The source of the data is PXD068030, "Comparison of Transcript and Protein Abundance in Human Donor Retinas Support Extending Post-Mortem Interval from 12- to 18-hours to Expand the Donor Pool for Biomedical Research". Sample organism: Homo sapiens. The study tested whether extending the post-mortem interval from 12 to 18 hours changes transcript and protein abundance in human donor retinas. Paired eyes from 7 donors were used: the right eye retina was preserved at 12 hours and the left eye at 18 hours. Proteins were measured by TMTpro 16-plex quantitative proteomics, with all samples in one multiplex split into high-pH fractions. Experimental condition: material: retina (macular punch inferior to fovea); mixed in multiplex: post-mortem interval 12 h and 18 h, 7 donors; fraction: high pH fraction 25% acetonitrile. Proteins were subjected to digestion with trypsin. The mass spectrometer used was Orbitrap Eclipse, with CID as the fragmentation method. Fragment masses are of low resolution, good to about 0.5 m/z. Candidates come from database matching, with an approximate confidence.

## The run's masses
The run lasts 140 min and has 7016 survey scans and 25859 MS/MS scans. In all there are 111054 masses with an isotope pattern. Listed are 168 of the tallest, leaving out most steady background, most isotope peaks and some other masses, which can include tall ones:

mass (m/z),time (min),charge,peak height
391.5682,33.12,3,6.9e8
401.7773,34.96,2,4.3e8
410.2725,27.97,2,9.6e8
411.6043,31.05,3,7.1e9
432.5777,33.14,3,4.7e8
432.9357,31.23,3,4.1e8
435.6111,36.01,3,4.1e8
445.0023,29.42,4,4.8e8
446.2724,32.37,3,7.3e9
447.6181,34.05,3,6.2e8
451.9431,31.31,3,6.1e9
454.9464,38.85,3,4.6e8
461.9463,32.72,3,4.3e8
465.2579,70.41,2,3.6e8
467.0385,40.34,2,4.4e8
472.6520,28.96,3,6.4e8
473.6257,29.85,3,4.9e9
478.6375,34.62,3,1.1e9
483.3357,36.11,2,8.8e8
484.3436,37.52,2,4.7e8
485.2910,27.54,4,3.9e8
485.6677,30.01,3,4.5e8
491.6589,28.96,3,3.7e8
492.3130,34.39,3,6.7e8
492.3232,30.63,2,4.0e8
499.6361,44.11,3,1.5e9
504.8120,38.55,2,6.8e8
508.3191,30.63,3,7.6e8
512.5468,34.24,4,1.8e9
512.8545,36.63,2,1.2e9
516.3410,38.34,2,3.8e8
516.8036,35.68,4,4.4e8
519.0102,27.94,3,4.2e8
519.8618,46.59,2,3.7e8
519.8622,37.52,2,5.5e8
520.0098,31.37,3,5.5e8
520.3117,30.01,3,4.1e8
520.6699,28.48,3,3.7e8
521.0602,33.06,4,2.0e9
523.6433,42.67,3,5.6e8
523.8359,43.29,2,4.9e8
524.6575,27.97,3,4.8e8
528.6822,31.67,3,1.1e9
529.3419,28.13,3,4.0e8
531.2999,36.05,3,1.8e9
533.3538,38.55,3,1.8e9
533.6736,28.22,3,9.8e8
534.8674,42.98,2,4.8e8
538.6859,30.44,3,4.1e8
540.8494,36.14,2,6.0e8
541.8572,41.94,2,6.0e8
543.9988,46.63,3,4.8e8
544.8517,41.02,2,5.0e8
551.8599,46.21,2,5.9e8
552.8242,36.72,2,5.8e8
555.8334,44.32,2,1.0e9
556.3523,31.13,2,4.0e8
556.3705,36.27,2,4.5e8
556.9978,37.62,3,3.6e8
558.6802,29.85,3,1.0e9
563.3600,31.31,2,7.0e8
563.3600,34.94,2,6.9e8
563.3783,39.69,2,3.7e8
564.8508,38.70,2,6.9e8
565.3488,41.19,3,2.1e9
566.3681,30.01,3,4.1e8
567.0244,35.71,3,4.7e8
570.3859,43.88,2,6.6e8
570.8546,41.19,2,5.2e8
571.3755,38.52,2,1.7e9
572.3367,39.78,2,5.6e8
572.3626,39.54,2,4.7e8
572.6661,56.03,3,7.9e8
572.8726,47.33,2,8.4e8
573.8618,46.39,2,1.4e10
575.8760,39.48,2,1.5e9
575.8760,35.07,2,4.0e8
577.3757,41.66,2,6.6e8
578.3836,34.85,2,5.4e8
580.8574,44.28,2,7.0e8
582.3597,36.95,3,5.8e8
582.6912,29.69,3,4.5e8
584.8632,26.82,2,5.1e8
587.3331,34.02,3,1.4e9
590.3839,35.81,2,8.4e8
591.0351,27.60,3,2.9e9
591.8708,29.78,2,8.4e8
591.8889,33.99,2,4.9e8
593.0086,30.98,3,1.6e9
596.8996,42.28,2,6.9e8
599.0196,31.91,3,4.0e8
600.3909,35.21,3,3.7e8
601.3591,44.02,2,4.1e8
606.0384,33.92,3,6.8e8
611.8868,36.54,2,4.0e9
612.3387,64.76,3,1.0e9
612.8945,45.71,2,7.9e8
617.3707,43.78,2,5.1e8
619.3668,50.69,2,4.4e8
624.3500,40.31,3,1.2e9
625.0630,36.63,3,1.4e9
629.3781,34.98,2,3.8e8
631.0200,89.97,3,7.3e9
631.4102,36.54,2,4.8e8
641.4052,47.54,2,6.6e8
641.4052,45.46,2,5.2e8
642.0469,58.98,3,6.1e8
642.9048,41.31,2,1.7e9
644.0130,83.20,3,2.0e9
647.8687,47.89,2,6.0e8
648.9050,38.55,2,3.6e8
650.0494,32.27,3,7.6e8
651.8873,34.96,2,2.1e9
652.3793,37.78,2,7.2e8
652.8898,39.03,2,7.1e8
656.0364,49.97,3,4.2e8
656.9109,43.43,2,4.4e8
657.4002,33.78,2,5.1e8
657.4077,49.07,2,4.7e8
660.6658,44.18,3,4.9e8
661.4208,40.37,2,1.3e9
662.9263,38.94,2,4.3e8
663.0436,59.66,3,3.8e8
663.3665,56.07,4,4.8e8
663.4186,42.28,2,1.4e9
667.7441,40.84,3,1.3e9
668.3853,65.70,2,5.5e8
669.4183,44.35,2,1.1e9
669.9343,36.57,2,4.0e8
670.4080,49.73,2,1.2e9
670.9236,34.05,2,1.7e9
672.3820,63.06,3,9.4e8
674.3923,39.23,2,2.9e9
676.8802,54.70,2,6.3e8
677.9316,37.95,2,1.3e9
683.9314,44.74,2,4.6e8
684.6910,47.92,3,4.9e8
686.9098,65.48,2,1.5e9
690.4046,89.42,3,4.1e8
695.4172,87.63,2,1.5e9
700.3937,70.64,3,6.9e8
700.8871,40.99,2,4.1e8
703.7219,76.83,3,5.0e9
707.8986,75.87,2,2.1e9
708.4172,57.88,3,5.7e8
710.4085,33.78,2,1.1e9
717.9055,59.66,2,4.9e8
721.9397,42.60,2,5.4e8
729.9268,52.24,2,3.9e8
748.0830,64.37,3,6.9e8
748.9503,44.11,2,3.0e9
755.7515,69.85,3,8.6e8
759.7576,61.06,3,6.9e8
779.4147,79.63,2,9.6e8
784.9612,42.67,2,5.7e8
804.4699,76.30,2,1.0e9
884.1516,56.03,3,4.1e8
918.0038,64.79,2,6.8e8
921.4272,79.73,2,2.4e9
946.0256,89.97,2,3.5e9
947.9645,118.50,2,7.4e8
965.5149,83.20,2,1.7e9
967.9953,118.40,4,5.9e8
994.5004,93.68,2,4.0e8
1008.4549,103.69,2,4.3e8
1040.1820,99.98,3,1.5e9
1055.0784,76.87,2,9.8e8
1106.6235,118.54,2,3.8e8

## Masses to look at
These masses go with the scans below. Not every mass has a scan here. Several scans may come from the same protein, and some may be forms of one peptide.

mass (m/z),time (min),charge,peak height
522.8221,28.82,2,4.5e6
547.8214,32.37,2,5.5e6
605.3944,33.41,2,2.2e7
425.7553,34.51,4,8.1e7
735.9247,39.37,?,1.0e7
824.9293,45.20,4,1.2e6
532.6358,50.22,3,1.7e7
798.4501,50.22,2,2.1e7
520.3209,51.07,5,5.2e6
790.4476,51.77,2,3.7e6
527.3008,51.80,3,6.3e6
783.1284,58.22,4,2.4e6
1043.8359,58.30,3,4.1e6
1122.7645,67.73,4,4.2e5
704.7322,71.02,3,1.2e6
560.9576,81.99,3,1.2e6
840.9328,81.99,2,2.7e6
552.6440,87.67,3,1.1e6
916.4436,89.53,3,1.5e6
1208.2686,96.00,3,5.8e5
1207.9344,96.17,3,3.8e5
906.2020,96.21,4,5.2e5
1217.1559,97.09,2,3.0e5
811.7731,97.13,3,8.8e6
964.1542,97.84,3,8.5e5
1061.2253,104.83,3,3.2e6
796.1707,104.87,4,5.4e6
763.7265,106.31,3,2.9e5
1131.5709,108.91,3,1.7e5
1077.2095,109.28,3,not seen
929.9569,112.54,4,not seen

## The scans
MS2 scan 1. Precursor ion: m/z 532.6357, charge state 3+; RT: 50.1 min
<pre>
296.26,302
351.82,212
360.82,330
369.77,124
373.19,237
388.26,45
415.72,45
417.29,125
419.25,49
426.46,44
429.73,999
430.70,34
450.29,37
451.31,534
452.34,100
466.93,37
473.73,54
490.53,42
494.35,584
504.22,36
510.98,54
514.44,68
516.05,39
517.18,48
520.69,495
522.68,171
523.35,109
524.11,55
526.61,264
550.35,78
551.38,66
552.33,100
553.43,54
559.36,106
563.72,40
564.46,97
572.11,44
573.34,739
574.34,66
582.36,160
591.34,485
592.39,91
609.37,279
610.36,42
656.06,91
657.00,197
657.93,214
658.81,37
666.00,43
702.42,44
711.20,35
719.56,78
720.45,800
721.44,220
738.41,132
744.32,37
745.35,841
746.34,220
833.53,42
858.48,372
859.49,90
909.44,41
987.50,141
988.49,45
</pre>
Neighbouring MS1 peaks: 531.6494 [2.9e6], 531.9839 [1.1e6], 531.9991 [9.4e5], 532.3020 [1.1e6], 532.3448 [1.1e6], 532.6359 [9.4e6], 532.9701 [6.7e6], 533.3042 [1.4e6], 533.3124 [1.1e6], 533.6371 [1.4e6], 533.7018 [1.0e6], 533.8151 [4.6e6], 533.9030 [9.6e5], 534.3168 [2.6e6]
Shortlist:
- [+304.2071]-YNYIEGTK[+304.2071] (99%)
From: Cytosolic non-specific dipeptidase (CNDP2, Q96KP4)
Peaks accounted for: y4++ = 369.77, b3++ = 373.19, y5-H2O++ = 417.29, y5++ = 426.46, b4++ = 429.73, y1+ = 451.31, y1+ M+1 = 452.34, b5++ = 494.35, b6++ = 522.68, prec-H2O+++ = 526.61, y2+ = 552.33, b7++ = 573.34, b2+ = 582.36, y3-H2O+ = 591.34, y3+ = 609.37, y3+ M+1 = 610.36, y4+ = 738.41, b3+ = 745.35, b3+ M+1 = 746.34, y5-H2O+ = 833.53, b4+ = 858.48, b4+ M+1 = 859.49, b5+ = 987.50, b5+ M+1 = 988.49

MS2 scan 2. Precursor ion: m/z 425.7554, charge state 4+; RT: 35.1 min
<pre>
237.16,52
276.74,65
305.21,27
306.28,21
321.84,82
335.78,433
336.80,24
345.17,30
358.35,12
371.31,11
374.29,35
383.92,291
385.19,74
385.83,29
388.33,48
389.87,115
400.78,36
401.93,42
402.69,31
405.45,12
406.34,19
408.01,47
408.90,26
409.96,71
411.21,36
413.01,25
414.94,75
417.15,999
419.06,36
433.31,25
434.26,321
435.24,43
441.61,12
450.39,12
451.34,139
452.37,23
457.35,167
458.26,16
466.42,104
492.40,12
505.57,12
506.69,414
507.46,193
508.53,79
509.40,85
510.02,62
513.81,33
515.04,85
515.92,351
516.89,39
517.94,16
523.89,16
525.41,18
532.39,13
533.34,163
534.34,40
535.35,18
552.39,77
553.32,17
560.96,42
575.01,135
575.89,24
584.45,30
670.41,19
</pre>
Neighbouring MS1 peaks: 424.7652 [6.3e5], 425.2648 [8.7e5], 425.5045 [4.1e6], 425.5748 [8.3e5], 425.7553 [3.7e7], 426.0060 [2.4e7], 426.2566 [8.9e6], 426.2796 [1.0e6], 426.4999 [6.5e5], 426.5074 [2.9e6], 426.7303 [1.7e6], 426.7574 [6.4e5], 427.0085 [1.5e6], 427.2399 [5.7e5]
Shortlist:
- [+304.2071]-EVHVLEHTK[+304.2071] (99%)
From: Phosducin (PDC, P20941)
Peaks accounted for: b3++ = 335.78, b7+++ or y7-H2O+++ = 383.92, b8+++ or y8-H2O+++ = 417.15, b1+ = 434.26, b1+ M+1 = 435.24, y1+ = 451.34, y1+ M+1 = 452.37, y5-H2O++ = 457.35, y5++ = 466.42, b6++ = 506.69, y6++ = 515.92, b2+ = 533.34, y2+ = 552.39, y2+ M+1 = 553.32, b7++ = 575.01

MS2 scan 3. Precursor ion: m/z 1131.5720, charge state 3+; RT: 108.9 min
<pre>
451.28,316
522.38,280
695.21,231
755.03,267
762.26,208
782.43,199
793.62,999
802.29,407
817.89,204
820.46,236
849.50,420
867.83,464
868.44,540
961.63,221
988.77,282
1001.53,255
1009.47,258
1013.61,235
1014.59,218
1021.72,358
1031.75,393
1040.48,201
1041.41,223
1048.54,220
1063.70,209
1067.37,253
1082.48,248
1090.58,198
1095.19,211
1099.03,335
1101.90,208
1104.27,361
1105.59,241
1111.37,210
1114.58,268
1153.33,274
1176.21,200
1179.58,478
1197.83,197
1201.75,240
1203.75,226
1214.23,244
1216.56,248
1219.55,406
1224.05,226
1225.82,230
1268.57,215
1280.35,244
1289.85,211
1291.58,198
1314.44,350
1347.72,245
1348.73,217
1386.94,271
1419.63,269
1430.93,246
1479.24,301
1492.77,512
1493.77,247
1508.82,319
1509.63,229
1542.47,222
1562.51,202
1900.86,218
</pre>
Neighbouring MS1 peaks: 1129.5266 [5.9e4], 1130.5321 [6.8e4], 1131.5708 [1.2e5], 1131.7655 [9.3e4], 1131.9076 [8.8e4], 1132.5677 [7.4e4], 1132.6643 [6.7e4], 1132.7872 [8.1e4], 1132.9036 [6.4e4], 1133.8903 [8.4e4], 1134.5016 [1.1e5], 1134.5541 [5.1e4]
Shortlist:
- [+304.2071]-NQLDIISMAETTMMPEEIELEM[+15.9949]AK[+304.2071] via the M+1 peak (70%)
- [+304.2071]-NQLDIISMAETTMM[+15.9949]PEEIELEMAK[+304.2071] via the M+1 peak (10%)
From: bMERB domain-containing protein 1 (BMERB1, Q96MC5), if the peptide is right
Peaks accounted for, assuming the first: y1+ = 451.28, y2+ = 522.38, y10++ = 755.03, b12-H2O++ = 802.29, y11++ = 820.46, b13-H2O++ = 867.83, b6+ = 1001.53, y6+ = 1040.48, b8-H2O+ = 1201.75, b8+ = 1219.55, b10+ = 1419.63, a11+ = 1492.77, y10+ = 1508.82, y10+ M+1 = 1509.63

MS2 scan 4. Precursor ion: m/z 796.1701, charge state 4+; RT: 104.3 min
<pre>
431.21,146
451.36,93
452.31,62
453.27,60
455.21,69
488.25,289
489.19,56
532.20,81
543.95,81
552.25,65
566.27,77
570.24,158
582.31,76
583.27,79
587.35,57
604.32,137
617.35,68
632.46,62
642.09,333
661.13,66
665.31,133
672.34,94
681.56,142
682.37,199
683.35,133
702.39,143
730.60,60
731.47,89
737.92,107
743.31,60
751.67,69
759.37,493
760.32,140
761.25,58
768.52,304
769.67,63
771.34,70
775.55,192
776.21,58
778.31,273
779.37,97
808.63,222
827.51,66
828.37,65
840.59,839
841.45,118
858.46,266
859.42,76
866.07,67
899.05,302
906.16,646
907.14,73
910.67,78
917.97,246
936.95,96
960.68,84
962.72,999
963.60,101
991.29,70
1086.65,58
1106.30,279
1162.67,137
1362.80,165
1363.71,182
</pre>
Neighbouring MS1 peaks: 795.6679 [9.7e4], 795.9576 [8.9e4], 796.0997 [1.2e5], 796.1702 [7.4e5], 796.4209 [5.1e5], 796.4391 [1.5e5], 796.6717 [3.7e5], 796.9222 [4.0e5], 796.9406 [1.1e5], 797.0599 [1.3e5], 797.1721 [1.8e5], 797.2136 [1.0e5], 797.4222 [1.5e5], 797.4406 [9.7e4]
Shortlist:
- [+304.2071]-SALQAIGVEAHQAVMIGDDIVGDVGGAQR (99%)
From: Phospholysine phosphohistidine inorganic pyrophosphate phosphatase (LHPP, Q9H008)
Peaks accounted for: y4+ = 431.21, y5+ = 488.25, y5+ M+1 = 489.19, y11++ = 543.95, y6-NH3+ = 570.24, y6+ = 587.35, y7+ = 702.39, y8+ = 759.37, y8+ M+1 = 760.32, b5+ = 775.55, b14++ = 840.59, y9+ = 858.46, y9+ M+1 = 859.42, b15++ = 906.16, b16++ = 962.72, b17++ = 991.29, y11+ = 1086.65, b19++ = 1106.30, b20++ = 1162.67, b11-H2O+ = 1363.71

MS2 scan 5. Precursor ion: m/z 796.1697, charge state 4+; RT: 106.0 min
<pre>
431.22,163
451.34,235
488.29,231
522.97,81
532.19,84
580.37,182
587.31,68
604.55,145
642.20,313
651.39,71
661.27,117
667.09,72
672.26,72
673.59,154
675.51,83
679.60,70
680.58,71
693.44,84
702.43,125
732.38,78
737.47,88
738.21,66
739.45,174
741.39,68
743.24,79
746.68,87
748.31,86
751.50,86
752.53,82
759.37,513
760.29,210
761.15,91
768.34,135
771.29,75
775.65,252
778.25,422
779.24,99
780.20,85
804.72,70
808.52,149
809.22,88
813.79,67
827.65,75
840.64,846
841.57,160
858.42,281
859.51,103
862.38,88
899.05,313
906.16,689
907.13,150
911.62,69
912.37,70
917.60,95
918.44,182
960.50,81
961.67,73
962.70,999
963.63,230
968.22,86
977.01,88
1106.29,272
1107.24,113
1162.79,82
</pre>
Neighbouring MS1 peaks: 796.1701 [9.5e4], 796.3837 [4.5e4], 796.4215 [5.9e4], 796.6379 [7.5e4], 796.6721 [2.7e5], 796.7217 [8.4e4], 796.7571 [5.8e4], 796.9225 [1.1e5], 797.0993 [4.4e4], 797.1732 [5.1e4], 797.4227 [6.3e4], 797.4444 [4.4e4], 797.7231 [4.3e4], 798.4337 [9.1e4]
Same precursor as scan 4, but 2 min later. Shared peaks include scan 4's b19++, b20++, y4+, y5+, y6+, y7+, y8+ and y9+.
Shortlist:
- [+304.2071]-SALQAIGVEAHQAVMIGDDIVGDVGGAQR (90%)
From: Phospholysine phosphohistidine inorganic pyrophosphate phosphatase (LHPP, Q9H008)
Peaks accounted for: y4+ = 431.22, y5+ = 488.29, y6+ = 587.31, y7+ = 702.43, y8-H2O+ = 741.39, y8+ = 759.37, y8+ M+1 = 760.29, b14++ = 840.64, y9+ = 858.42, y9+ M+1 = 859.51, b15++ = 906.16, a7+ = 917.60, b16++ = 962.70, b19++ = 1106.29, b20++ = 1162.79

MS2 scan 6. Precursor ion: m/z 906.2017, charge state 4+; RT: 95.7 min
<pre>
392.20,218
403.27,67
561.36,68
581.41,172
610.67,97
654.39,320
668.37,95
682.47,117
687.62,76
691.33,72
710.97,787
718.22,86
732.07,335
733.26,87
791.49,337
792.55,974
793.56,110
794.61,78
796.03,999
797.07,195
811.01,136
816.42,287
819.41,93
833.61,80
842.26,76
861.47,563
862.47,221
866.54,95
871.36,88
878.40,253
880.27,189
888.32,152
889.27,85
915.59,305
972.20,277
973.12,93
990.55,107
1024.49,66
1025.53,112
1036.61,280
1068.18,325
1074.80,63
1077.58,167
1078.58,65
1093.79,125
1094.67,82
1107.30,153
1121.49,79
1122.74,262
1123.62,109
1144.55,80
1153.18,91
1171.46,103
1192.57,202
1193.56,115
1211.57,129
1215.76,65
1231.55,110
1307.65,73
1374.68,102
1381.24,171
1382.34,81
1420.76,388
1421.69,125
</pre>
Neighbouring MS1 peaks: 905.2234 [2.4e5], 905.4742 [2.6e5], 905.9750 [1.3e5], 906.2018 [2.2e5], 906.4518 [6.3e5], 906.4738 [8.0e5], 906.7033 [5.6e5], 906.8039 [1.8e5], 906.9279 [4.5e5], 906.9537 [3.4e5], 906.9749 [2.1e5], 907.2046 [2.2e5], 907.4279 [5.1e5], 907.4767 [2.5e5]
Shortlist:
- [+304.2071]-TVC[+57.0215]IYGHLDVQPAALEDGWDSEPFTLVER (99%)
From: Cytosolic non-specific dipeptidase (CNDP2, Q96KP4)
Peaks accounted for: y3+ = 403.27, b9++ = 682.47, b10++ = 732.07, b11++ = 796.03, y7+ = 861.47, y7+ M+1 = 862.47, b13++ = 880.27, b14++ = 915.59, b15++ = 972.20, y8+ = 990.55, b16++ = 1036.61, y9+ = 1077.58, y9+ M+1 = 1078.58, b18++ = 1122.74, y10+ = 1192.57, y10+ M+1 = 1193.56, b19++ = 1215.76, b21-H2O++ = 1307.65, b22++ = 1381.24, b23-H2O++ = 1420.76

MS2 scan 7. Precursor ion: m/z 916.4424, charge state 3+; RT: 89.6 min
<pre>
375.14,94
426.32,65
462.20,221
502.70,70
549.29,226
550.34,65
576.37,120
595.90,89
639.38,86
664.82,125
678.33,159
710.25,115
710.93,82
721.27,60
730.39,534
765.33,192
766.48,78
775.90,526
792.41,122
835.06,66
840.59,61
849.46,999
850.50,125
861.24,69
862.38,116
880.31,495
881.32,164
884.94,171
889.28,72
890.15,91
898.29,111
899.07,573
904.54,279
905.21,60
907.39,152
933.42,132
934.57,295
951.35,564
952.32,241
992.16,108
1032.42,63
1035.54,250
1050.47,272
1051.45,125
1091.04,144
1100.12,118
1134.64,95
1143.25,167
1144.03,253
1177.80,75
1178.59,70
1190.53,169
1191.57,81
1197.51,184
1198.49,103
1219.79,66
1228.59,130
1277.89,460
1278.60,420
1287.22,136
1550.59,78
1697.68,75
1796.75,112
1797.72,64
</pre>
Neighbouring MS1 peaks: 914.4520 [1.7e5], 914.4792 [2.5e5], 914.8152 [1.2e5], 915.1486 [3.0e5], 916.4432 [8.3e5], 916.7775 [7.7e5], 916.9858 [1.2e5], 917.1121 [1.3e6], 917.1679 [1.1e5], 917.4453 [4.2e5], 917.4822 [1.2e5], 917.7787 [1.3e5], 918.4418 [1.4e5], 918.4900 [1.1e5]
Shortlist:
- [+304.2071]-SLASEDPWSC[+57.0215]LFVADSESSTVR (99%)
From: NHL repeat-containing protein 2 (NHLRC2, Q8NBF2)
Peaks accounted for: y3+ = 375.14, y4+ = 462.20, b7++ = 502.70, y5+ = 549.29, y5+ M+1 = 550.34, b3+ = 576.37, b8++ = 595.90, b9++ = 639.38, y6+ = 678.33, y7+ = 765.33, y7+ M+1 = 766.48, b11++ = 775.90, b5+ = 792.41, b12-H2O++ = 840.59, b12++ = 849.46, y8-H2O+ = 862.38, y8+ = 880.31, y8+ M+1 = 881.32, b13-H2O++ = 890.15, b13++ = 899.07, b6+ = 907.39, y9-H2O+ = 933.42, b14++ = 934.57, y9+ = 951.35, y9+ M+1 = 952.32, b15++ = 992.16, y10-H2O+ = 1032.42, b16++ = 1035.54, y10+ = 1050.47, y10+ M+1 = 1051.45, b17-H2O++ = 1091.04, b17++ = 1100.12, b18-H2O++ = 1134.64, b18++ = 1144.03, b8+ = 1190.53, b8+ M+1 = 1191.57, y11+ = 1197.51, y11+ M+1 = 1198.49, b20-H2O++ = 1228.59, b21-H2O++ = 1277.89, b21++ = 1287.22, b11+ = 1550.59, b12+ = 1697.68, b13+ = 1796.75, b13+ M+1 = 1797.72

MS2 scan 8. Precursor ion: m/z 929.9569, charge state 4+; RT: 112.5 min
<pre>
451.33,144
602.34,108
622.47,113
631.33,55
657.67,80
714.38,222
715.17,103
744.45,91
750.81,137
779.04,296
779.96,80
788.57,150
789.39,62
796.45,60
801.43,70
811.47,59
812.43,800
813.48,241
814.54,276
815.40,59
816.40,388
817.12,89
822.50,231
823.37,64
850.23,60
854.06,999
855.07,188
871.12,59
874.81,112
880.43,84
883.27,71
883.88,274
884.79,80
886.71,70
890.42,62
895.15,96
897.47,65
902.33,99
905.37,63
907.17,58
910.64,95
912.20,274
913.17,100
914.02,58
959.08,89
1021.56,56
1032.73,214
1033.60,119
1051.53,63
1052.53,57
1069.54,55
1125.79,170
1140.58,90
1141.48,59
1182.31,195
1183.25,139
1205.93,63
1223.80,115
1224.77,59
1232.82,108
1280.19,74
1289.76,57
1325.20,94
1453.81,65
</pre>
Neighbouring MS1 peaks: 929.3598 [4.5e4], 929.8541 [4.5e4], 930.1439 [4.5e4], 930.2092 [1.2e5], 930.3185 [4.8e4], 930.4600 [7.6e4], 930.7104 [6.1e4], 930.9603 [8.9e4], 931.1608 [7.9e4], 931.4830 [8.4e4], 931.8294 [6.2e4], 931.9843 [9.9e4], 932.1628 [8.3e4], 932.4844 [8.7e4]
Shortlist:
- [+304.2071]-TQDHDENVALEAC[+57.0215]EFWLTLAEQPIC[+47.9847]K[+304.2071] (90%)
From: Transportin-2 (TNPO2, O14787)
Peaks accounted for: y1+ = 451.33, y2+ = 602.34, b8++ = 622.47, b3-H2O+ = 631.33, b9++ = 657.67, b10++ = 714.38, b11++ = 779.04, y4+ = 812.43, y4+ M+1 = 813.48, b12++ = 814.54, b14++ = 959.08, b15++ = 1032.73, y6-H2O+ = 1051.53, y6+ = 1069.54, b16++ = 1125.79, y7+ = 1140.58, y7+ M+1 = 1141.48, b17++ = 1182.31, b18-H2O++ = 1223.80, b18++ = 1232.82, b19-H2O++ = 1280.19

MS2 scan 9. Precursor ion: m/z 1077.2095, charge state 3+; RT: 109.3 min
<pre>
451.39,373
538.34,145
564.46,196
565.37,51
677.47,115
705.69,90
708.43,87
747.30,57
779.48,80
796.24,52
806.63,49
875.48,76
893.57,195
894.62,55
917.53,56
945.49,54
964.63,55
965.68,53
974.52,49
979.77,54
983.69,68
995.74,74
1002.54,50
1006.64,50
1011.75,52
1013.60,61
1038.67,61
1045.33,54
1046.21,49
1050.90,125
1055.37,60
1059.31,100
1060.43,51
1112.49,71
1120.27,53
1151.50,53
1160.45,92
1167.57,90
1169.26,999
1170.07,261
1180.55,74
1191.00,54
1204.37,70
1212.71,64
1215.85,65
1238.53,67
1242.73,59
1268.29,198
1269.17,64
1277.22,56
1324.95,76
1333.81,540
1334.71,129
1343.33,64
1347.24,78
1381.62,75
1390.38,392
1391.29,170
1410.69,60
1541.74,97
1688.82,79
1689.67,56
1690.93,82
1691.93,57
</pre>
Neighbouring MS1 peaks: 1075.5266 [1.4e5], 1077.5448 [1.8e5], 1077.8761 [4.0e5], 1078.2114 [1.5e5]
Shortlist:
- [+304.2071]-ELAEQYENEMFDYEQLSELLK[+304.2071] (99%)
From: Dedicator of cytokinesis protein 1 (DOCK1, Q14185)
Peaks accounted for: y1+ = 451.39, y2+ = 564.46, y2+ M+1 = 565.37, y3+ = 677.47, b4+ = 747.30, y4+ = 806.63, b5+ = 875.48, y5+ = 893.57, y5+ M+1 = 894.62, y6+ = 1006.64, b6+ = 1038.67, b15++ = 1112.49, b16-H2O++ or b16-NH3++ = 1160.45, b7+ = 1167.57, b16++ = 1169.26, b17++ = 1212.71, b18-H2O++ = 1268.29, b18++ = 1277.22, b19++ = 1333.81, b20++ = 1390.38, b9+ = 1410.69, b10+ = 1541.74

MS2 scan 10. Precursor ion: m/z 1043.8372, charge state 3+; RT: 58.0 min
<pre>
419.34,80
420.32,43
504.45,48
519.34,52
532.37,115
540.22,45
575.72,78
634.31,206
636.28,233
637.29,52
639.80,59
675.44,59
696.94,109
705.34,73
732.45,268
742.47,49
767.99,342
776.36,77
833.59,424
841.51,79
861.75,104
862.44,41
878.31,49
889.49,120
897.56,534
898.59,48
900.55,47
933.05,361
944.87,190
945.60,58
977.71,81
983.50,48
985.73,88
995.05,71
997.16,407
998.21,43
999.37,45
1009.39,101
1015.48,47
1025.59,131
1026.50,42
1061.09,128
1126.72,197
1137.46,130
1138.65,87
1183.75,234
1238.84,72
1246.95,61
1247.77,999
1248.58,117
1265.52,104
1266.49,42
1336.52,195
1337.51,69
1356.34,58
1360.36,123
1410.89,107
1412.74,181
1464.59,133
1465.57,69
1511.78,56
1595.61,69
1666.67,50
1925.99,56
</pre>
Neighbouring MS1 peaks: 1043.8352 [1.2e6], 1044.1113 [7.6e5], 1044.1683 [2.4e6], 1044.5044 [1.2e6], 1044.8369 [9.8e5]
Shortlist:
- [+304.2071]-NPHVQQAAQNAAMGAAQGAMNQPQTQY (99%)
From: Secretory carrier-associated membrane protein 5 (SCAMP5, Q8TAC9)
Peaks accounted for: b1+ = 419.34, b7++ = 540.22, b8++ = 575.72, y5+ = 636.28, y5+ M+1 = 637.29, b9++ = 639.80, b10++ = 696.94, b11++ = 732.45, b12++ = 767.99, b13++ = 833.59, b14++ = 861.75, y7+ = 878.31, b15++ = 897.56, b16++ = 933.05, b17++ = 997.16, y8+ = 1009.39, b18++ = 1025.59, b19++ = 1061.09, b20++ = 1126.72, y10+ = 1137.46, y10+ M+1 = 1138.65, b21++ = 1183.75, b22++ = 1247.77, y11+ = 1265.52, y11+ M+1 = 1266.49, y12+ = 1336.52, y12+ M+1 = 1337.51, y26++ = 1356.34, b24++ = 1360.36, b25++ = 1410.89, y14+ = 1464.59, y14+ M+1 = 1465.57, y15+ = 1595.61, y16+ = 1666.67

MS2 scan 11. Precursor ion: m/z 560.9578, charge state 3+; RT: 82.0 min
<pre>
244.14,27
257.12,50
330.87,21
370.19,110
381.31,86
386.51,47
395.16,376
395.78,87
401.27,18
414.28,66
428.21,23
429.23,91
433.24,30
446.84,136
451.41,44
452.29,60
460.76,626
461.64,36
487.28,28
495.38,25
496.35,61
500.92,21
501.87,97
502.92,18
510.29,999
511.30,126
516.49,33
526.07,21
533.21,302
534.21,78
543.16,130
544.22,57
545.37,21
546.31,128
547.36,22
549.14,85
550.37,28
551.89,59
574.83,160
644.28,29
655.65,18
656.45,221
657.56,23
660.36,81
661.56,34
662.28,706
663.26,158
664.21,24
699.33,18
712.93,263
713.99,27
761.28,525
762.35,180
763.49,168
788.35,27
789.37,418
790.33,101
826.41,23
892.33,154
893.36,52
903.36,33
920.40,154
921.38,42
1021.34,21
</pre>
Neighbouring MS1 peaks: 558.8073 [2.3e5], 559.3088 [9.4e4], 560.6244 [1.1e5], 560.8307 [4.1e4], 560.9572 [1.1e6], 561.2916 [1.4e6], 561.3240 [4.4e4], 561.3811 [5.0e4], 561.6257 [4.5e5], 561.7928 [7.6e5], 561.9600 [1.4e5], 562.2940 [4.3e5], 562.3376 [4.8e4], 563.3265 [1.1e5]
Shortlist:
- [+304.2071]-AGLNEMVEYITH (99%)
From: Serine/threonine-protein phosphatase 2A 56 kDa regulatory subunit delta isoform (PPP2R5D, Q14738)
Peaks accounted for: y2+ = 257.12, y3+ = 370.19, y6++ = 381.31, b5++ = 395.16, b2+ = 433.24, y7++ = 446.84, b6++ = 460.76, b7++ = 510.29, y4+ = 533.21, y4+ M+1 = 534.21, b3+ = 546.31, b3+ M+1 = 547.36, b8++ = 574.83, b9++ = 656.45, b4+ = 660.36, y5+ = 662.28, y5+ M+1 = 663.26, b10++ = 712.93, y6+ = 761.28, y6+ M+1 = 762.35, b5+ = 789.37, b5+ M+1 = 790.33, y7+ = 892.33, y7+ M+1 = 893.36, b6-NH3+ = 903.36, b6+ = 920.40, b6+ M+1 = 921.38, y8+ = 1021.34

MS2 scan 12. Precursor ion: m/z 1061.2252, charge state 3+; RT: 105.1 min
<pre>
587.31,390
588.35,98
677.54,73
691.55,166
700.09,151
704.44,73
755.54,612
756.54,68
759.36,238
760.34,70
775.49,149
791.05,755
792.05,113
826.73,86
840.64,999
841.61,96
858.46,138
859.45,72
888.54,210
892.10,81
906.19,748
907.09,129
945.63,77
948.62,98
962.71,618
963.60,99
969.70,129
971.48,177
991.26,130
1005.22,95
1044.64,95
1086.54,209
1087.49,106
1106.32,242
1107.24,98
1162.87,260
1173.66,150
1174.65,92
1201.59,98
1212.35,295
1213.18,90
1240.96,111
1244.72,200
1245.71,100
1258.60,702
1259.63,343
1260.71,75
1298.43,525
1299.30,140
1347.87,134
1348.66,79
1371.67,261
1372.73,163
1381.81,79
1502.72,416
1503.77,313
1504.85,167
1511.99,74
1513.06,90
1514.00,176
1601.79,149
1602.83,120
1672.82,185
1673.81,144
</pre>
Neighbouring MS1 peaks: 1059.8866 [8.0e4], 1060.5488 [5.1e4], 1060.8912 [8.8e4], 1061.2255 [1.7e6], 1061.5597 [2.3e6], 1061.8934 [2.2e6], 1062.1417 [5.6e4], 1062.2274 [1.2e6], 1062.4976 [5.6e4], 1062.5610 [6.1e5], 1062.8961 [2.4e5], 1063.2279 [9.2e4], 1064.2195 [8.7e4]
The same neutral mass as scan 4, at another charge. Recurring here: that scan's b16++, b17++, b19++, b20++, y6+, y8+, y9+ and y11+.
Shortlist:
- [+304.2071]-SALQAIGVEAHQAVMIGDDIVGDVGGAQR (99%)
From: Phospholysine phosphohistidine inorganic pyrophosphate phosphatase (LHPP, Q9H008)
Peaks accounted for: y6+ = 587.31, y6+ M+1 = 588.35, y14-H2O++ = 677.54, b11++ = 691.55, b4+ = 704.44, b12++ = 755.54, y8+ = 759.36, y8+ M+1 = 760.34, b5+ = 775.49, b13++ = 791.05, b14++ = 840.64, y9+ = 858.46, y9+ M+1 = 859.45, b6+ = 888.54, y18-H2O++ = 892.10, b15++ = 906.19, b7+ = 945.63, b16++ = 962.71, y19++ = 969.70, y10+ = 971.48, b17++ = 991.26, y20++ = 1005.22, b8+ = 1044.64, y11+ = 1086.54, y11+ M+1 = 1087.49, b19++ = 1106.32, b20++ = 1162.87, b9+ = 1173.66, b9+ M+1 = 1174.65, y12+ = 1201.59, b21++ = 1212.35, b22++ = 1240.96, b10+ = 1244.72, b10+ M+1 = 1245.71, y13+ = 1258.60, y13+ M+1 = 1259.63, b23++ = 1298.43, b24++ = 1347.87, y14+ = 1371.67, y14+ M+1 = 1372.73, b11+ = 1381.81, y15+ = 1502.72, y15+ M+1 = 1503.77, y16+ = 1601.79, y16+ M+1 = 1602.83, y17+ = 1672.82, y17+ M+1 = 1673.81

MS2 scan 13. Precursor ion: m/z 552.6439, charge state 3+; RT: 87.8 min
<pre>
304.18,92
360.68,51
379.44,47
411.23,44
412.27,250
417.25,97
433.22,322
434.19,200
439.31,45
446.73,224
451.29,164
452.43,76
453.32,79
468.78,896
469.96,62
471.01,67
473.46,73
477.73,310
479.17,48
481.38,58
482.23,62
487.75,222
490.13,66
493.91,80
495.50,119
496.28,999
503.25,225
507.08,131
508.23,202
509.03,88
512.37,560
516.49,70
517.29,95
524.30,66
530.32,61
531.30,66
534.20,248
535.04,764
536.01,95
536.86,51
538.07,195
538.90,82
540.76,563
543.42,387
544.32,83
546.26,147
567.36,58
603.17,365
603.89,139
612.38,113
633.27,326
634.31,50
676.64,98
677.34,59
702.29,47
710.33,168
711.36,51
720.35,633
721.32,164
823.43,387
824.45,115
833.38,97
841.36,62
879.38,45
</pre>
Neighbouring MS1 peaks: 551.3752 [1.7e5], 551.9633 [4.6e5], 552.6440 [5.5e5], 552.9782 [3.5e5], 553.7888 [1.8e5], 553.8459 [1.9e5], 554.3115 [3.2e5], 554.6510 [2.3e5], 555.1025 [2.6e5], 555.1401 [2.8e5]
Shortlist:
- [+304.2071]-YLELISSIEER (99%)
From: Intraflagellar transport protein 122 homolog (IFT122, Q9HBG6)
Peaks accounted for: y2+ = 304.18, y6++ = 360.68, y7++ = 417.25, y3+ = 433.22, b5++ = 468.78, b6-H2O++ = 503.25, b6++ = 512.37, y4+ = 546.26, b8++ = 612.38, y5+ = 633.27, y5+ M+1 = 634.31, y6-H2O+ = 702.29, b3+ = 710.33, b3+ M+1 = 711.36, y6+ = 720.35, y6+ M+1 = 721.32, b4+ = 823.43, b4+ M+1 = 824.45, y7+ = 833.38

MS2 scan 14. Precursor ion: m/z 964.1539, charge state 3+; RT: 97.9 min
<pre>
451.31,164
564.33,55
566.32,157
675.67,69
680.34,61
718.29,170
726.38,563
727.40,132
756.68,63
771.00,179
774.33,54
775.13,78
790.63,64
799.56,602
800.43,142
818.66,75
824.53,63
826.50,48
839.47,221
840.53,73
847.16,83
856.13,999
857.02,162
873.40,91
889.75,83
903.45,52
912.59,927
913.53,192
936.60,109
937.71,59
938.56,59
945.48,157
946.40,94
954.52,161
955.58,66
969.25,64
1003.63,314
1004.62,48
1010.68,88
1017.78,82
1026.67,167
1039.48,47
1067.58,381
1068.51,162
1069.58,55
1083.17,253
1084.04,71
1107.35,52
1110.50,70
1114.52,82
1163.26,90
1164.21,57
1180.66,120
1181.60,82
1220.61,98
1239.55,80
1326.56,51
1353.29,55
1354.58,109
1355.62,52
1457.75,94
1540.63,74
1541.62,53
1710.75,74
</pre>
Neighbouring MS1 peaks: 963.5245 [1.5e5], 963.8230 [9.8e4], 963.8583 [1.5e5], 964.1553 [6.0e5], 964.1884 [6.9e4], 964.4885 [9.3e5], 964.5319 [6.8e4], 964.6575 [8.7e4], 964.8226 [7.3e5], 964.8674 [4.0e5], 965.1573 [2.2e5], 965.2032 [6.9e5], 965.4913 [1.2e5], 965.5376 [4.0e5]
Shortlist:
- [+304.2071]-ATSEMNTAEDWGLILDIC[+57.0215]DK[+304.2071] (99%)
From: Signal transducing adapter molecule 1 (STAM, Q92783)
Peaks accounted for: y1+ = 451.31, b3+ = 564.33, y2+ = 566.32, y3+ = 726.38, y3+ M+1 = 727.40, b11++ = 771.00, b12++ = 799.56, b5+ = 824.53, y11++ = 826.50, y4+ = 839.47, y4+ M+1 = 840.53, b13-H2O++ = 847.16, b13++ = 856.13, b14-H2O++ = 903.45, b14++ = 912.59, b6+ = 938.56, y5+ = 954.52, y5+ M+1 = 955.58, b15++ = 969.25, b16-H2O++ = 1017.78, b16++ = 1026.67, b7+ = 1039.48, y6+ = 1067.58, y6+ M+1 = 1068.51, b17++ = 1083.17, b8+ = 1110.50, b18++ = 1163.26, y7+ = 1180.66, y7+ M+1 = 1181.60, b19++ = 1220.61, b9+ = 1239.55, b10+ = 1354.58, b10+ M+1 = 1355.62, b11+ = 1540.63, b11+ M+1 = 1541.62, b13+ = 1710.75

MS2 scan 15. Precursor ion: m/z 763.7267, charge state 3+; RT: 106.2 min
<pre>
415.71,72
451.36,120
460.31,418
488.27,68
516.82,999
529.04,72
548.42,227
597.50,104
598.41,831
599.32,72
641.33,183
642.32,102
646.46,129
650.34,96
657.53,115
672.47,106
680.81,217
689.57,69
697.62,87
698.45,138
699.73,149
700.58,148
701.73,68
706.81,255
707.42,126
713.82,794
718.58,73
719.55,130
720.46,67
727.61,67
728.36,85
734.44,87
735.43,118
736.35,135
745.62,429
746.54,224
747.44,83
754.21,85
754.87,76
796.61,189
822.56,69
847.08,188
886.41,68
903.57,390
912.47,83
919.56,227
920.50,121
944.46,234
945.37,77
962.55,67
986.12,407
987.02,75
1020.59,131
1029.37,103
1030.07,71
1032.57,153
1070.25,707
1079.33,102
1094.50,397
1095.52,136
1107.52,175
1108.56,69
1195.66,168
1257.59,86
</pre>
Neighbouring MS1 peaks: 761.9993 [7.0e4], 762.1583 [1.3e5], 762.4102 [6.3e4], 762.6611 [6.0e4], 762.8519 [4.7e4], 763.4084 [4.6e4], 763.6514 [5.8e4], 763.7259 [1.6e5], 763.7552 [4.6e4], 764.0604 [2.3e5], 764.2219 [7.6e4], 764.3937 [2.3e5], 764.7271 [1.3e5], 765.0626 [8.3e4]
Shortlist:
- [+304.2071]-DVVTEAIYPEAVTMFSVN (90%)
From: Serine/threonine-protein phosphatase 2A 56 kDa regulatory subunit delta isoform (PPP2R5D, Q14738)
Peaks accounted for: b6++ = 460.31, b7++ = 516.82, b8++ = 598.41, y6+ = 698.45, b4+ = 719.55, b4+ M+1 = 720.46, b12++ = 796.61, b13++ = 847.08, b14-H2O++ = 903.57, b14++ = 912.47, b6+ = 919.56, b6+ M+1 = 920.50, b15++ = 986.12, b16-H2O++ = 1020.59, b7+ = 1032.57, b17-H2O++ = 1070.25, b17++ = 1079.33, y10+ = 1094.50, y10+ M+1 = 1095.52, b8+ = 1195.66, y11+ = 1257.59

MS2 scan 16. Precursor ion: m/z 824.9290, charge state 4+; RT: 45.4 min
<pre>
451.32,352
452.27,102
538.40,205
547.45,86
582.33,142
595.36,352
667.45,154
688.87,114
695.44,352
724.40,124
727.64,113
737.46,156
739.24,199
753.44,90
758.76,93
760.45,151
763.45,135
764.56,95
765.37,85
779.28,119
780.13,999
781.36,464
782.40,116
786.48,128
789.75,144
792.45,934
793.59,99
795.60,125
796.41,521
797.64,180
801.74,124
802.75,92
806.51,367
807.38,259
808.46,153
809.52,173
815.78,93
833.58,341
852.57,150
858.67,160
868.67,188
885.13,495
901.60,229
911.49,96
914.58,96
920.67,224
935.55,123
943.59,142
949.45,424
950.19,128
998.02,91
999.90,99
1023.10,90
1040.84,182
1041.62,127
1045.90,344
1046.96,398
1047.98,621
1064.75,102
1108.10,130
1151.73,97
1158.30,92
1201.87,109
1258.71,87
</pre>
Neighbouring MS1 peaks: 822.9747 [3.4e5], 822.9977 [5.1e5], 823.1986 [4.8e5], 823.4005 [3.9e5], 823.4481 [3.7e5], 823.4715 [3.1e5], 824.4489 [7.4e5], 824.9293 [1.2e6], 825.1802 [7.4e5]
Shortlist:
- [+304.2071]-AC[+57.0215]TSQGC[+57.0215]GK[+304.2071]PITEESSTLGEGSK[+304.2071] (99%)
From: Neural cell adhesion molecule L1-like protein (CHL1, O00533)
Peaks accounted for: y1+ = 451.32, y1+ M+1 = 452.27, y2+ = 538.40, y3+ = 595.36, y4+ or b4+ = 724.40, y5-H2O+ = 763.45, b9++ = 780.13, b11++ = 885.13, b12++ = 935.55, b13++ = 999.90, b14++ = 1064.75, b15++ = 1108.10, b16++ = 1151.73, b18++ = 1258.71

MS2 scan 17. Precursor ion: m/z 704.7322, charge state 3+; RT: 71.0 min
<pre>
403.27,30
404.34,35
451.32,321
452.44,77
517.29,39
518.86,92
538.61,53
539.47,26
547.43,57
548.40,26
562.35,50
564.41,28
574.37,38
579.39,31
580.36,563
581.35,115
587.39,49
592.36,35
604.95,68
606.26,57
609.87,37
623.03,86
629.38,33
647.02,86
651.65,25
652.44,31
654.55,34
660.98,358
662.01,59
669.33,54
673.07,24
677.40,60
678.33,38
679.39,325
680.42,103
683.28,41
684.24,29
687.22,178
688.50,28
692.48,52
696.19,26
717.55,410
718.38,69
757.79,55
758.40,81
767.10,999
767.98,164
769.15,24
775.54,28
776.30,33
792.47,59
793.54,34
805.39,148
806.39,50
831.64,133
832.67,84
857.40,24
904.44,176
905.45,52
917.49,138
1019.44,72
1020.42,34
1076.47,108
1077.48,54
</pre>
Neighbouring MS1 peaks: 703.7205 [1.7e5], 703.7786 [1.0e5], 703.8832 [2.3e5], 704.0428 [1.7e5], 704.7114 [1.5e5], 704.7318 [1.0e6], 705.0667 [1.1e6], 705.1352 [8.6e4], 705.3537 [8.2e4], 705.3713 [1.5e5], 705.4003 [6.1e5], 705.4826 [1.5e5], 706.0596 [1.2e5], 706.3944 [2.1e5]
Shortlist:
- [+304.2071]-SENAVVDGPFLVEK[+304.2071] (99%)
From: NHL repeat-containing protein 2 (NHLRC2, Q8NBF2)
Peaks accounted for: y1+ = 451.32, y1+ M+1 = 452.44, y6++ = 518.86, y7++ = 547.43, y2-H2O+ = 562.35, y2+ = 580.36, y2+ M+1 = 581.35, y8++ = 604.95, b10++ = 660.98, y3+ = 679.39, y3+ M+1 = 680.42, b11++ = 717.55, b12-H2O++ or b12-NH3++ = 758.40, b12++ = 767.10, y4+ = 792.47, y4+ M+1 = 793.54, b5+ = 805.39, b5+ M+1 = 806.39, b13++ = 831.64, b6+ = 904.44, b6+ M+1 = 905.45, b7+ = 1019.44, b7+ M+1 = 1020.42, b8+ = 1076.47, b8+ M+1 = 1077.48

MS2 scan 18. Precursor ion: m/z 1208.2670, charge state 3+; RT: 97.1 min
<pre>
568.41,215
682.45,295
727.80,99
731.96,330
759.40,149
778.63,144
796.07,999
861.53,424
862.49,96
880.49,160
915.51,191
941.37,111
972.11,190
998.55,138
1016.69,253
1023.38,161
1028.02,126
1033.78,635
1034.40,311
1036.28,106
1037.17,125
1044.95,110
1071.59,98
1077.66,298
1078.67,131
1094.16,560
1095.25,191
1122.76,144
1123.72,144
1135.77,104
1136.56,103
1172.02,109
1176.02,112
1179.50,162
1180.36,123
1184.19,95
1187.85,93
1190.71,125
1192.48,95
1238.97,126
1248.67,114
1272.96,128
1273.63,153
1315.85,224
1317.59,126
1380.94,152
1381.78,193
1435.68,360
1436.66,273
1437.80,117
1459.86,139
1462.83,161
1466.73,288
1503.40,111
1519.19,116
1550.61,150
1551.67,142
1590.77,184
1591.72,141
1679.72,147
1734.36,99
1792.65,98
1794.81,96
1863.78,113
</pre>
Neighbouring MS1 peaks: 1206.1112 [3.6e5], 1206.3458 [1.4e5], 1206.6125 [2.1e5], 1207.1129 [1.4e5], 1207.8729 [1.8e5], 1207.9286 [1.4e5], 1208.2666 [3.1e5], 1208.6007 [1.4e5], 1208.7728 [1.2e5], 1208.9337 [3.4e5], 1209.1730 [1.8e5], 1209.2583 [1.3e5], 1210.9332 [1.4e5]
Shortlist:
- [+304.2071]-TVC[+57.0215]IYGHLDVQPAALEDGWDSEPFTLVER via the M+1 peak (90%)
From: Cytosolic non-specific dipeptidase (CNDP2, Q96KP4)
Peaks accounted for: b7++ = 568.41, b9++ = 682.45, b10++ = 731.96, b11++ = 796.07, y7+ = 861.53, y7+ M+1 = 862.49, b14++ = 915.51, b15++ = 972.11, b6+ = 998.55, y18++ = 1016.69, y19-H2O++ = 1071.59, y9+ = 1077.66, y9+ M+1 = 1078.67, b17++ = 1094.16, b18++ = 1122.76, b7+ = 1135.77, y21++ = 1187.85, y10+ = 1192.48, b8+ = 1248.67, y12+ = 1435.68, y12+ M+1 = 1436.66, b10+ = 1462.83, b24++ = 1503.40, b11+ = 1590.77, b11+ M+1 = 1591.72, y14+ = 1679.72, y16+ = 1863.78

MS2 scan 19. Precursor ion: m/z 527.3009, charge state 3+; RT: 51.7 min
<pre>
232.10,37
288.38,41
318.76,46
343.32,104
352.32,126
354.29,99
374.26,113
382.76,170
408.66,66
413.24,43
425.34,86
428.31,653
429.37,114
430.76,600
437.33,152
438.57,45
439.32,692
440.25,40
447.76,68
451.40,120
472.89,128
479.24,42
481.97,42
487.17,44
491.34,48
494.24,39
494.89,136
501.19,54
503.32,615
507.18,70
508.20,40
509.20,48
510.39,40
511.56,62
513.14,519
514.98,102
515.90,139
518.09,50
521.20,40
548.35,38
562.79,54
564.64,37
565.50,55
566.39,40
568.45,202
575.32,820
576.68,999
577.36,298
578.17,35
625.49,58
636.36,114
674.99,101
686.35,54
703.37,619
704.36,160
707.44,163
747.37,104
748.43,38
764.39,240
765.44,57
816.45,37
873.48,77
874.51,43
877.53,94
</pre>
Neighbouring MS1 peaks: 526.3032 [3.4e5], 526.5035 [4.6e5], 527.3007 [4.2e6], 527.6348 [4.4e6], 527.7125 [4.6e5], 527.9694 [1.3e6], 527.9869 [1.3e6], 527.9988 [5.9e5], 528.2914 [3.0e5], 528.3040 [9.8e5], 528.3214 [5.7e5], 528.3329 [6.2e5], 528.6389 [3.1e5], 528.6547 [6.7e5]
Shortlist:
- [+304.2071]-SSR[+0.9840]AGLQFPVGR (90%)
From: Histone H2AX (H2AX, P16104) (or a close relative)
Peaks accounted for: y2+ = 232.10, y6++ = 352.32, b4++ = 354.29, b5++ = 382.76, y4+ = 428.31, y4+ M+1 = 429.37, y8++ = 437.33, b6++ = 439.32, y9++ = 472.89, b2+ = 479.24, b7++ = 503.32, y5+ = 575.32, b8++ = 576.68, b9++ = 625.49, b3+ = 636.36, b10++ = 674.99, y6+ or b11++ = 703.37, b4+ = 707.44, b5-NH3+ = 747.37, b5-NH3+ M+1 = 748.43, b5+ = 764.39, b5+ M+1 = 765.44, y7+ = 816.45, y8+ = 873.48, y8+ M+1 = 874.51, b6+ = 877.53

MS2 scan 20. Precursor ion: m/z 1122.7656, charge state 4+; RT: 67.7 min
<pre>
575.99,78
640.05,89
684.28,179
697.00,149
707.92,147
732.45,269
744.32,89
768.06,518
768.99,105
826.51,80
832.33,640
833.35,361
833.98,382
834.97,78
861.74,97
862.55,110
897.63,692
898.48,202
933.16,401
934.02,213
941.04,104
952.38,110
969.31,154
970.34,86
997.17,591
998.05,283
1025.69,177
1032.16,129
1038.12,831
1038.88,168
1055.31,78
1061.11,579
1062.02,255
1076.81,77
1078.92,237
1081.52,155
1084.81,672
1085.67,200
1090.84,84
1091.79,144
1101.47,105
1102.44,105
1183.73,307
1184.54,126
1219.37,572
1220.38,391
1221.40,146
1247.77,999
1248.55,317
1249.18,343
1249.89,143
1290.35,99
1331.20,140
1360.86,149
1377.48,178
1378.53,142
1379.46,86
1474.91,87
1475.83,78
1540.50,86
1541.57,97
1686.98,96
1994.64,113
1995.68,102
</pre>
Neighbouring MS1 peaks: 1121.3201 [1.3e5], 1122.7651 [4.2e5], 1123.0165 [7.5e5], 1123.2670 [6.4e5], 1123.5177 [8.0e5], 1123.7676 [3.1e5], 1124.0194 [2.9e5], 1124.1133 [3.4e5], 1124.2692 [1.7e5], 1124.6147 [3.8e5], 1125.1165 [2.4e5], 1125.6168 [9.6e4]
Relative to scan 10, this peptide measures about 1358.54 Da heavier. Recurring here: scan 10's b12++, b15++, b16++, b17++, b18++, b19++, b21++ and b22++. Moved by the same mass: that scan's y5+ to 1994.64 (y17+ here).
Shortlist:
- [+304.2071]-NPHVQQAAQNAAMGAAQGAMNQPQTQYSATPNYTYSNEM (99%)
From: Secretory carrier-associated membrane protein 5 (SCAMP5, Q8TAC9)
Peaks accounted for: b8++ = 575.99, b9++ = 640.05, b10++ = 697.00, b11++ = 732.45, y6+ = 744.32, b12++ = 768.06, b15++ = 897.63, b16++ = 933.16, b17++ = 997.17, b18++ = 1025.69, b19++ = 1061.11, y9-NH3+ = 1101.47, b21++ = 1183.73, y10+ = 1219.37, y10+ M+1 = 1220.38, b22++ = 1247.77, y11+ = 1290.35, y12+ = 1377.48, y12+ M+1 = 1378.53, b26++ = 1474.91, y13+ = 1540.50, y13+ M+1 = 1541.57, y17+ = 1994.64, y17+ M+1 = 1995.68

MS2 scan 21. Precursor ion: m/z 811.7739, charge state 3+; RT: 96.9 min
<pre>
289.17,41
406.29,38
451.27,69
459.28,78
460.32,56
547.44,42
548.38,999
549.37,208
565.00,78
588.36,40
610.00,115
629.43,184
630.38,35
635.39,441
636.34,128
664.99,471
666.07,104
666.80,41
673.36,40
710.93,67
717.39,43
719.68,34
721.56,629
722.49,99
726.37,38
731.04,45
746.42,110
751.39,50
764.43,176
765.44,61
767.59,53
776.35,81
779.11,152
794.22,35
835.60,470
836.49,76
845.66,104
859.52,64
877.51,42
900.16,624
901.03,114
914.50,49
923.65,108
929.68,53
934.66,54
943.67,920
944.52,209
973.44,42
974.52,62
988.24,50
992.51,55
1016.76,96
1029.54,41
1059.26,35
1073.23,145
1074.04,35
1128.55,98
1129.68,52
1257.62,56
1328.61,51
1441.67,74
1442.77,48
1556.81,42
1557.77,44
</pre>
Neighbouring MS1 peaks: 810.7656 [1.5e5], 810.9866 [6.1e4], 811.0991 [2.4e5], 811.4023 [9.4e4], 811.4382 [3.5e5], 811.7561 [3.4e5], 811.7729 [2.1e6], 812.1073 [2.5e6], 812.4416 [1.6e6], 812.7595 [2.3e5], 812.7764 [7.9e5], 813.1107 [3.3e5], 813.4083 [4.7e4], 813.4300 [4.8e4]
Shortlist:
- [+304.2071]-ADLFYDVEALDLESPK[+304.2071] (99%)
From: Histidine-rich glycoprotein (HRG, P04196)
Peaks accounted for: y1+ = 451.27, y2+ = 548.38, y2+ M+1 = 549.37, b8++ = 629.43, y3+ = 635.39, y3+ M+1 = 636.34, b9++ = 664.99, b10++ = 721.56, y4-H2O+ = 746.42, b4+ = 751.39, y4+ = 764.43, y4+ M+1 = 765.44, b11++ = 779.11, b12++ = 835.60, y5-H2O+ = 859.52, y5+ = 877.51, b13++ = 900.16, b5+ = 914.50, b14++ = 943.67, y6-H2O+ = 974.52, y6+ = 992.51, b7+ = 1128.55, b7+ M+1 = 1129.68, b8+ = 1257.62, b9+ = 1328.61, b10+ = 1441.67, b10+ M+1 = 1442.77, b11+ = 1556.81, b11+ M+1 = 1557.77

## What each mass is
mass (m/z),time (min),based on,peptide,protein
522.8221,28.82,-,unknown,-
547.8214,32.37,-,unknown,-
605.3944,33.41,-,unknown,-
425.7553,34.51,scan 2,[+304.2071]-EVHVLEHTK[+304.2071],PDC
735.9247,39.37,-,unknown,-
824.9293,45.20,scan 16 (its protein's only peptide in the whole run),[+304.2071]-AC[+57.0215]TSQGC[+57.0215]GK[+304.2071]PITEESSTLGEGSK[+304.2071],CHL1 (rests on one peptide)
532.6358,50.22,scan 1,[+304.2071]-YNYIEGTK[+304.2071],CNDP2
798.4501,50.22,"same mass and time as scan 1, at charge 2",[+304.2071]-YNYIEGTK[+304.2071],CNDP2
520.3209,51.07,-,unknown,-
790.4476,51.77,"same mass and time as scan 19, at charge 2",[+304.2071]-SSR[+0.9840]AGLQFPVGR,H2AX (or a close relative)
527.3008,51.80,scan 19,[+304.2071]-SSR[+0.9840]AGLQFPVGR,H2AX (or a close relative)
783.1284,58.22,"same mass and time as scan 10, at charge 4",[+304.2071]-NPHVQQAAQNAAMGAAQGAMNQPQTQY,SCAMP5
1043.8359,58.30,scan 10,[+304.2071]-NPHVQQAAQNAAMGAAQGAMNQPQTQY,SCAMP5
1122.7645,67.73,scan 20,[+304.2071]-NPHVQQAAQNAAMGAAQGAMNQPQTQYSATPNYTYSNEM,SCAMP5
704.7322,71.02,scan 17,[+304.2071]-SENAVVDGPFLVEK[+304.2071],NHLRC2
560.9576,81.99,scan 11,[+304.2071]-AGLNEMVEYITH,PPP2R5D
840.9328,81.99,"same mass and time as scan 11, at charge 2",[+304.2071]-AGLNEMVEYITH,PPP2R5D
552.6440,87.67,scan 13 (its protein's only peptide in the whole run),[+304.2071]-YLELISSIEER,IFT122 (rests on one peptide)
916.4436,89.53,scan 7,[+304.2071]-SLASEDPWSC[+57.0215]LFVADSESSTVR,NHLRC2
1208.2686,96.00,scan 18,[+304.2071]-TVC[+57.0215]IYGHLDVQPAALEDGWDSEPFTLVER via the M+1 peak,CNDP2
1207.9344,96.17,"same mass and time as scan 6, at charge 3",[+304.2071]-TVC[+57.0215]IYGHLDVQPAALEDGWDSEPFTLVER,CNDP2
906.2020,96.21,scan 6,[+304.2071]-TVC[+57.0215]IYGHLDVQPAALEDGWDSEPFTLVER,CNDP2
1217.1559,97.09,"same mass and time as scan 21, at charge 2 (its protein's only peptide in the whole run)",[+304.2071]-ADLFYDVEALDLESPK[+304.2071],HRG (rests on one peptide)
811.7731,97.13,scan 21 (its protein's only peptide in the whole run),[+304.2071]-ADLFYDVEALDLESPK[+304.2071],HRG (rests on one peptide)
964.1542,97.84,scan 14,[+304.2071]-ATSEMNTAEDWGLILDIC[+57.0215]DK[+304.2071],STAM
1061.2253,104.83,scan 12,[+304.2071]-SALQAIGVEAHQAVMIGDDIVGDVGGAQR,LHPP
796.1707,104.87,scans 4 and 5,[+304.2071]-SALQAIGVEAHQAVMIGDDIVGDVGGAQR,LHPP
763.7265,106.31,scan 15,[+304.2071]-DVVTEAIYPEAVTMFSVN,PPP2R5D
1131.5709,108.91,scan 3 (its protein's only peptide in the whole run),[+304.2071]-NQLDIISMAETTMMPEEIELEM[+15.9949]AK[+304.2071] via the M+1 peak (uncertain),"BMERB1, if the peptide is right (rests on one peptide)"
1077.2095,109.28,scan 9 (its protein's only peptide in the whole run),[+304.2071]-ELAEQYENEMFDYEQLSELLK[+304.2071],DOCK1 (rests on one peptide)
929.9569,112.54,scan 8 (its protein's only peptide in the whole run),[+304.2071]-TQDHDENVALEAC[+57.0215]EFWLTLAEQPIC[+47.9847]K[+304.2071],TNPO2 (rests on one peptide)

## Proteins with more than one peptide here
- Scans 1, 6 and 18: 2 peptides of Cytosolic non-specific dipeptidase (CNDP2, Q96KP4). These scans cover residues 93-121 and 454-461 of its 475 residues.
- Scans 7 and 17: 2 peptides of NHL repeat-containing protein 2 (NHLRC2, Q8NBF2). These scans cover residues 416-437 and 574-587 of its 726 residues.
- Scans 10 and 20: 2 peptides of Secretory carrier-associated membrane protein 5 (SCAMP5, Q8TAC9). These scans cover residues 197-235 of its 235 residues.
- Scans 11 and 15: 2 peptides of Serine/threonine-protein phosphatase 2A 56 kDa regulatory subunit delta isoform (PPP2R5D, Q14738). These scans cover residues 147-158 and 161-178 of its 602 residues.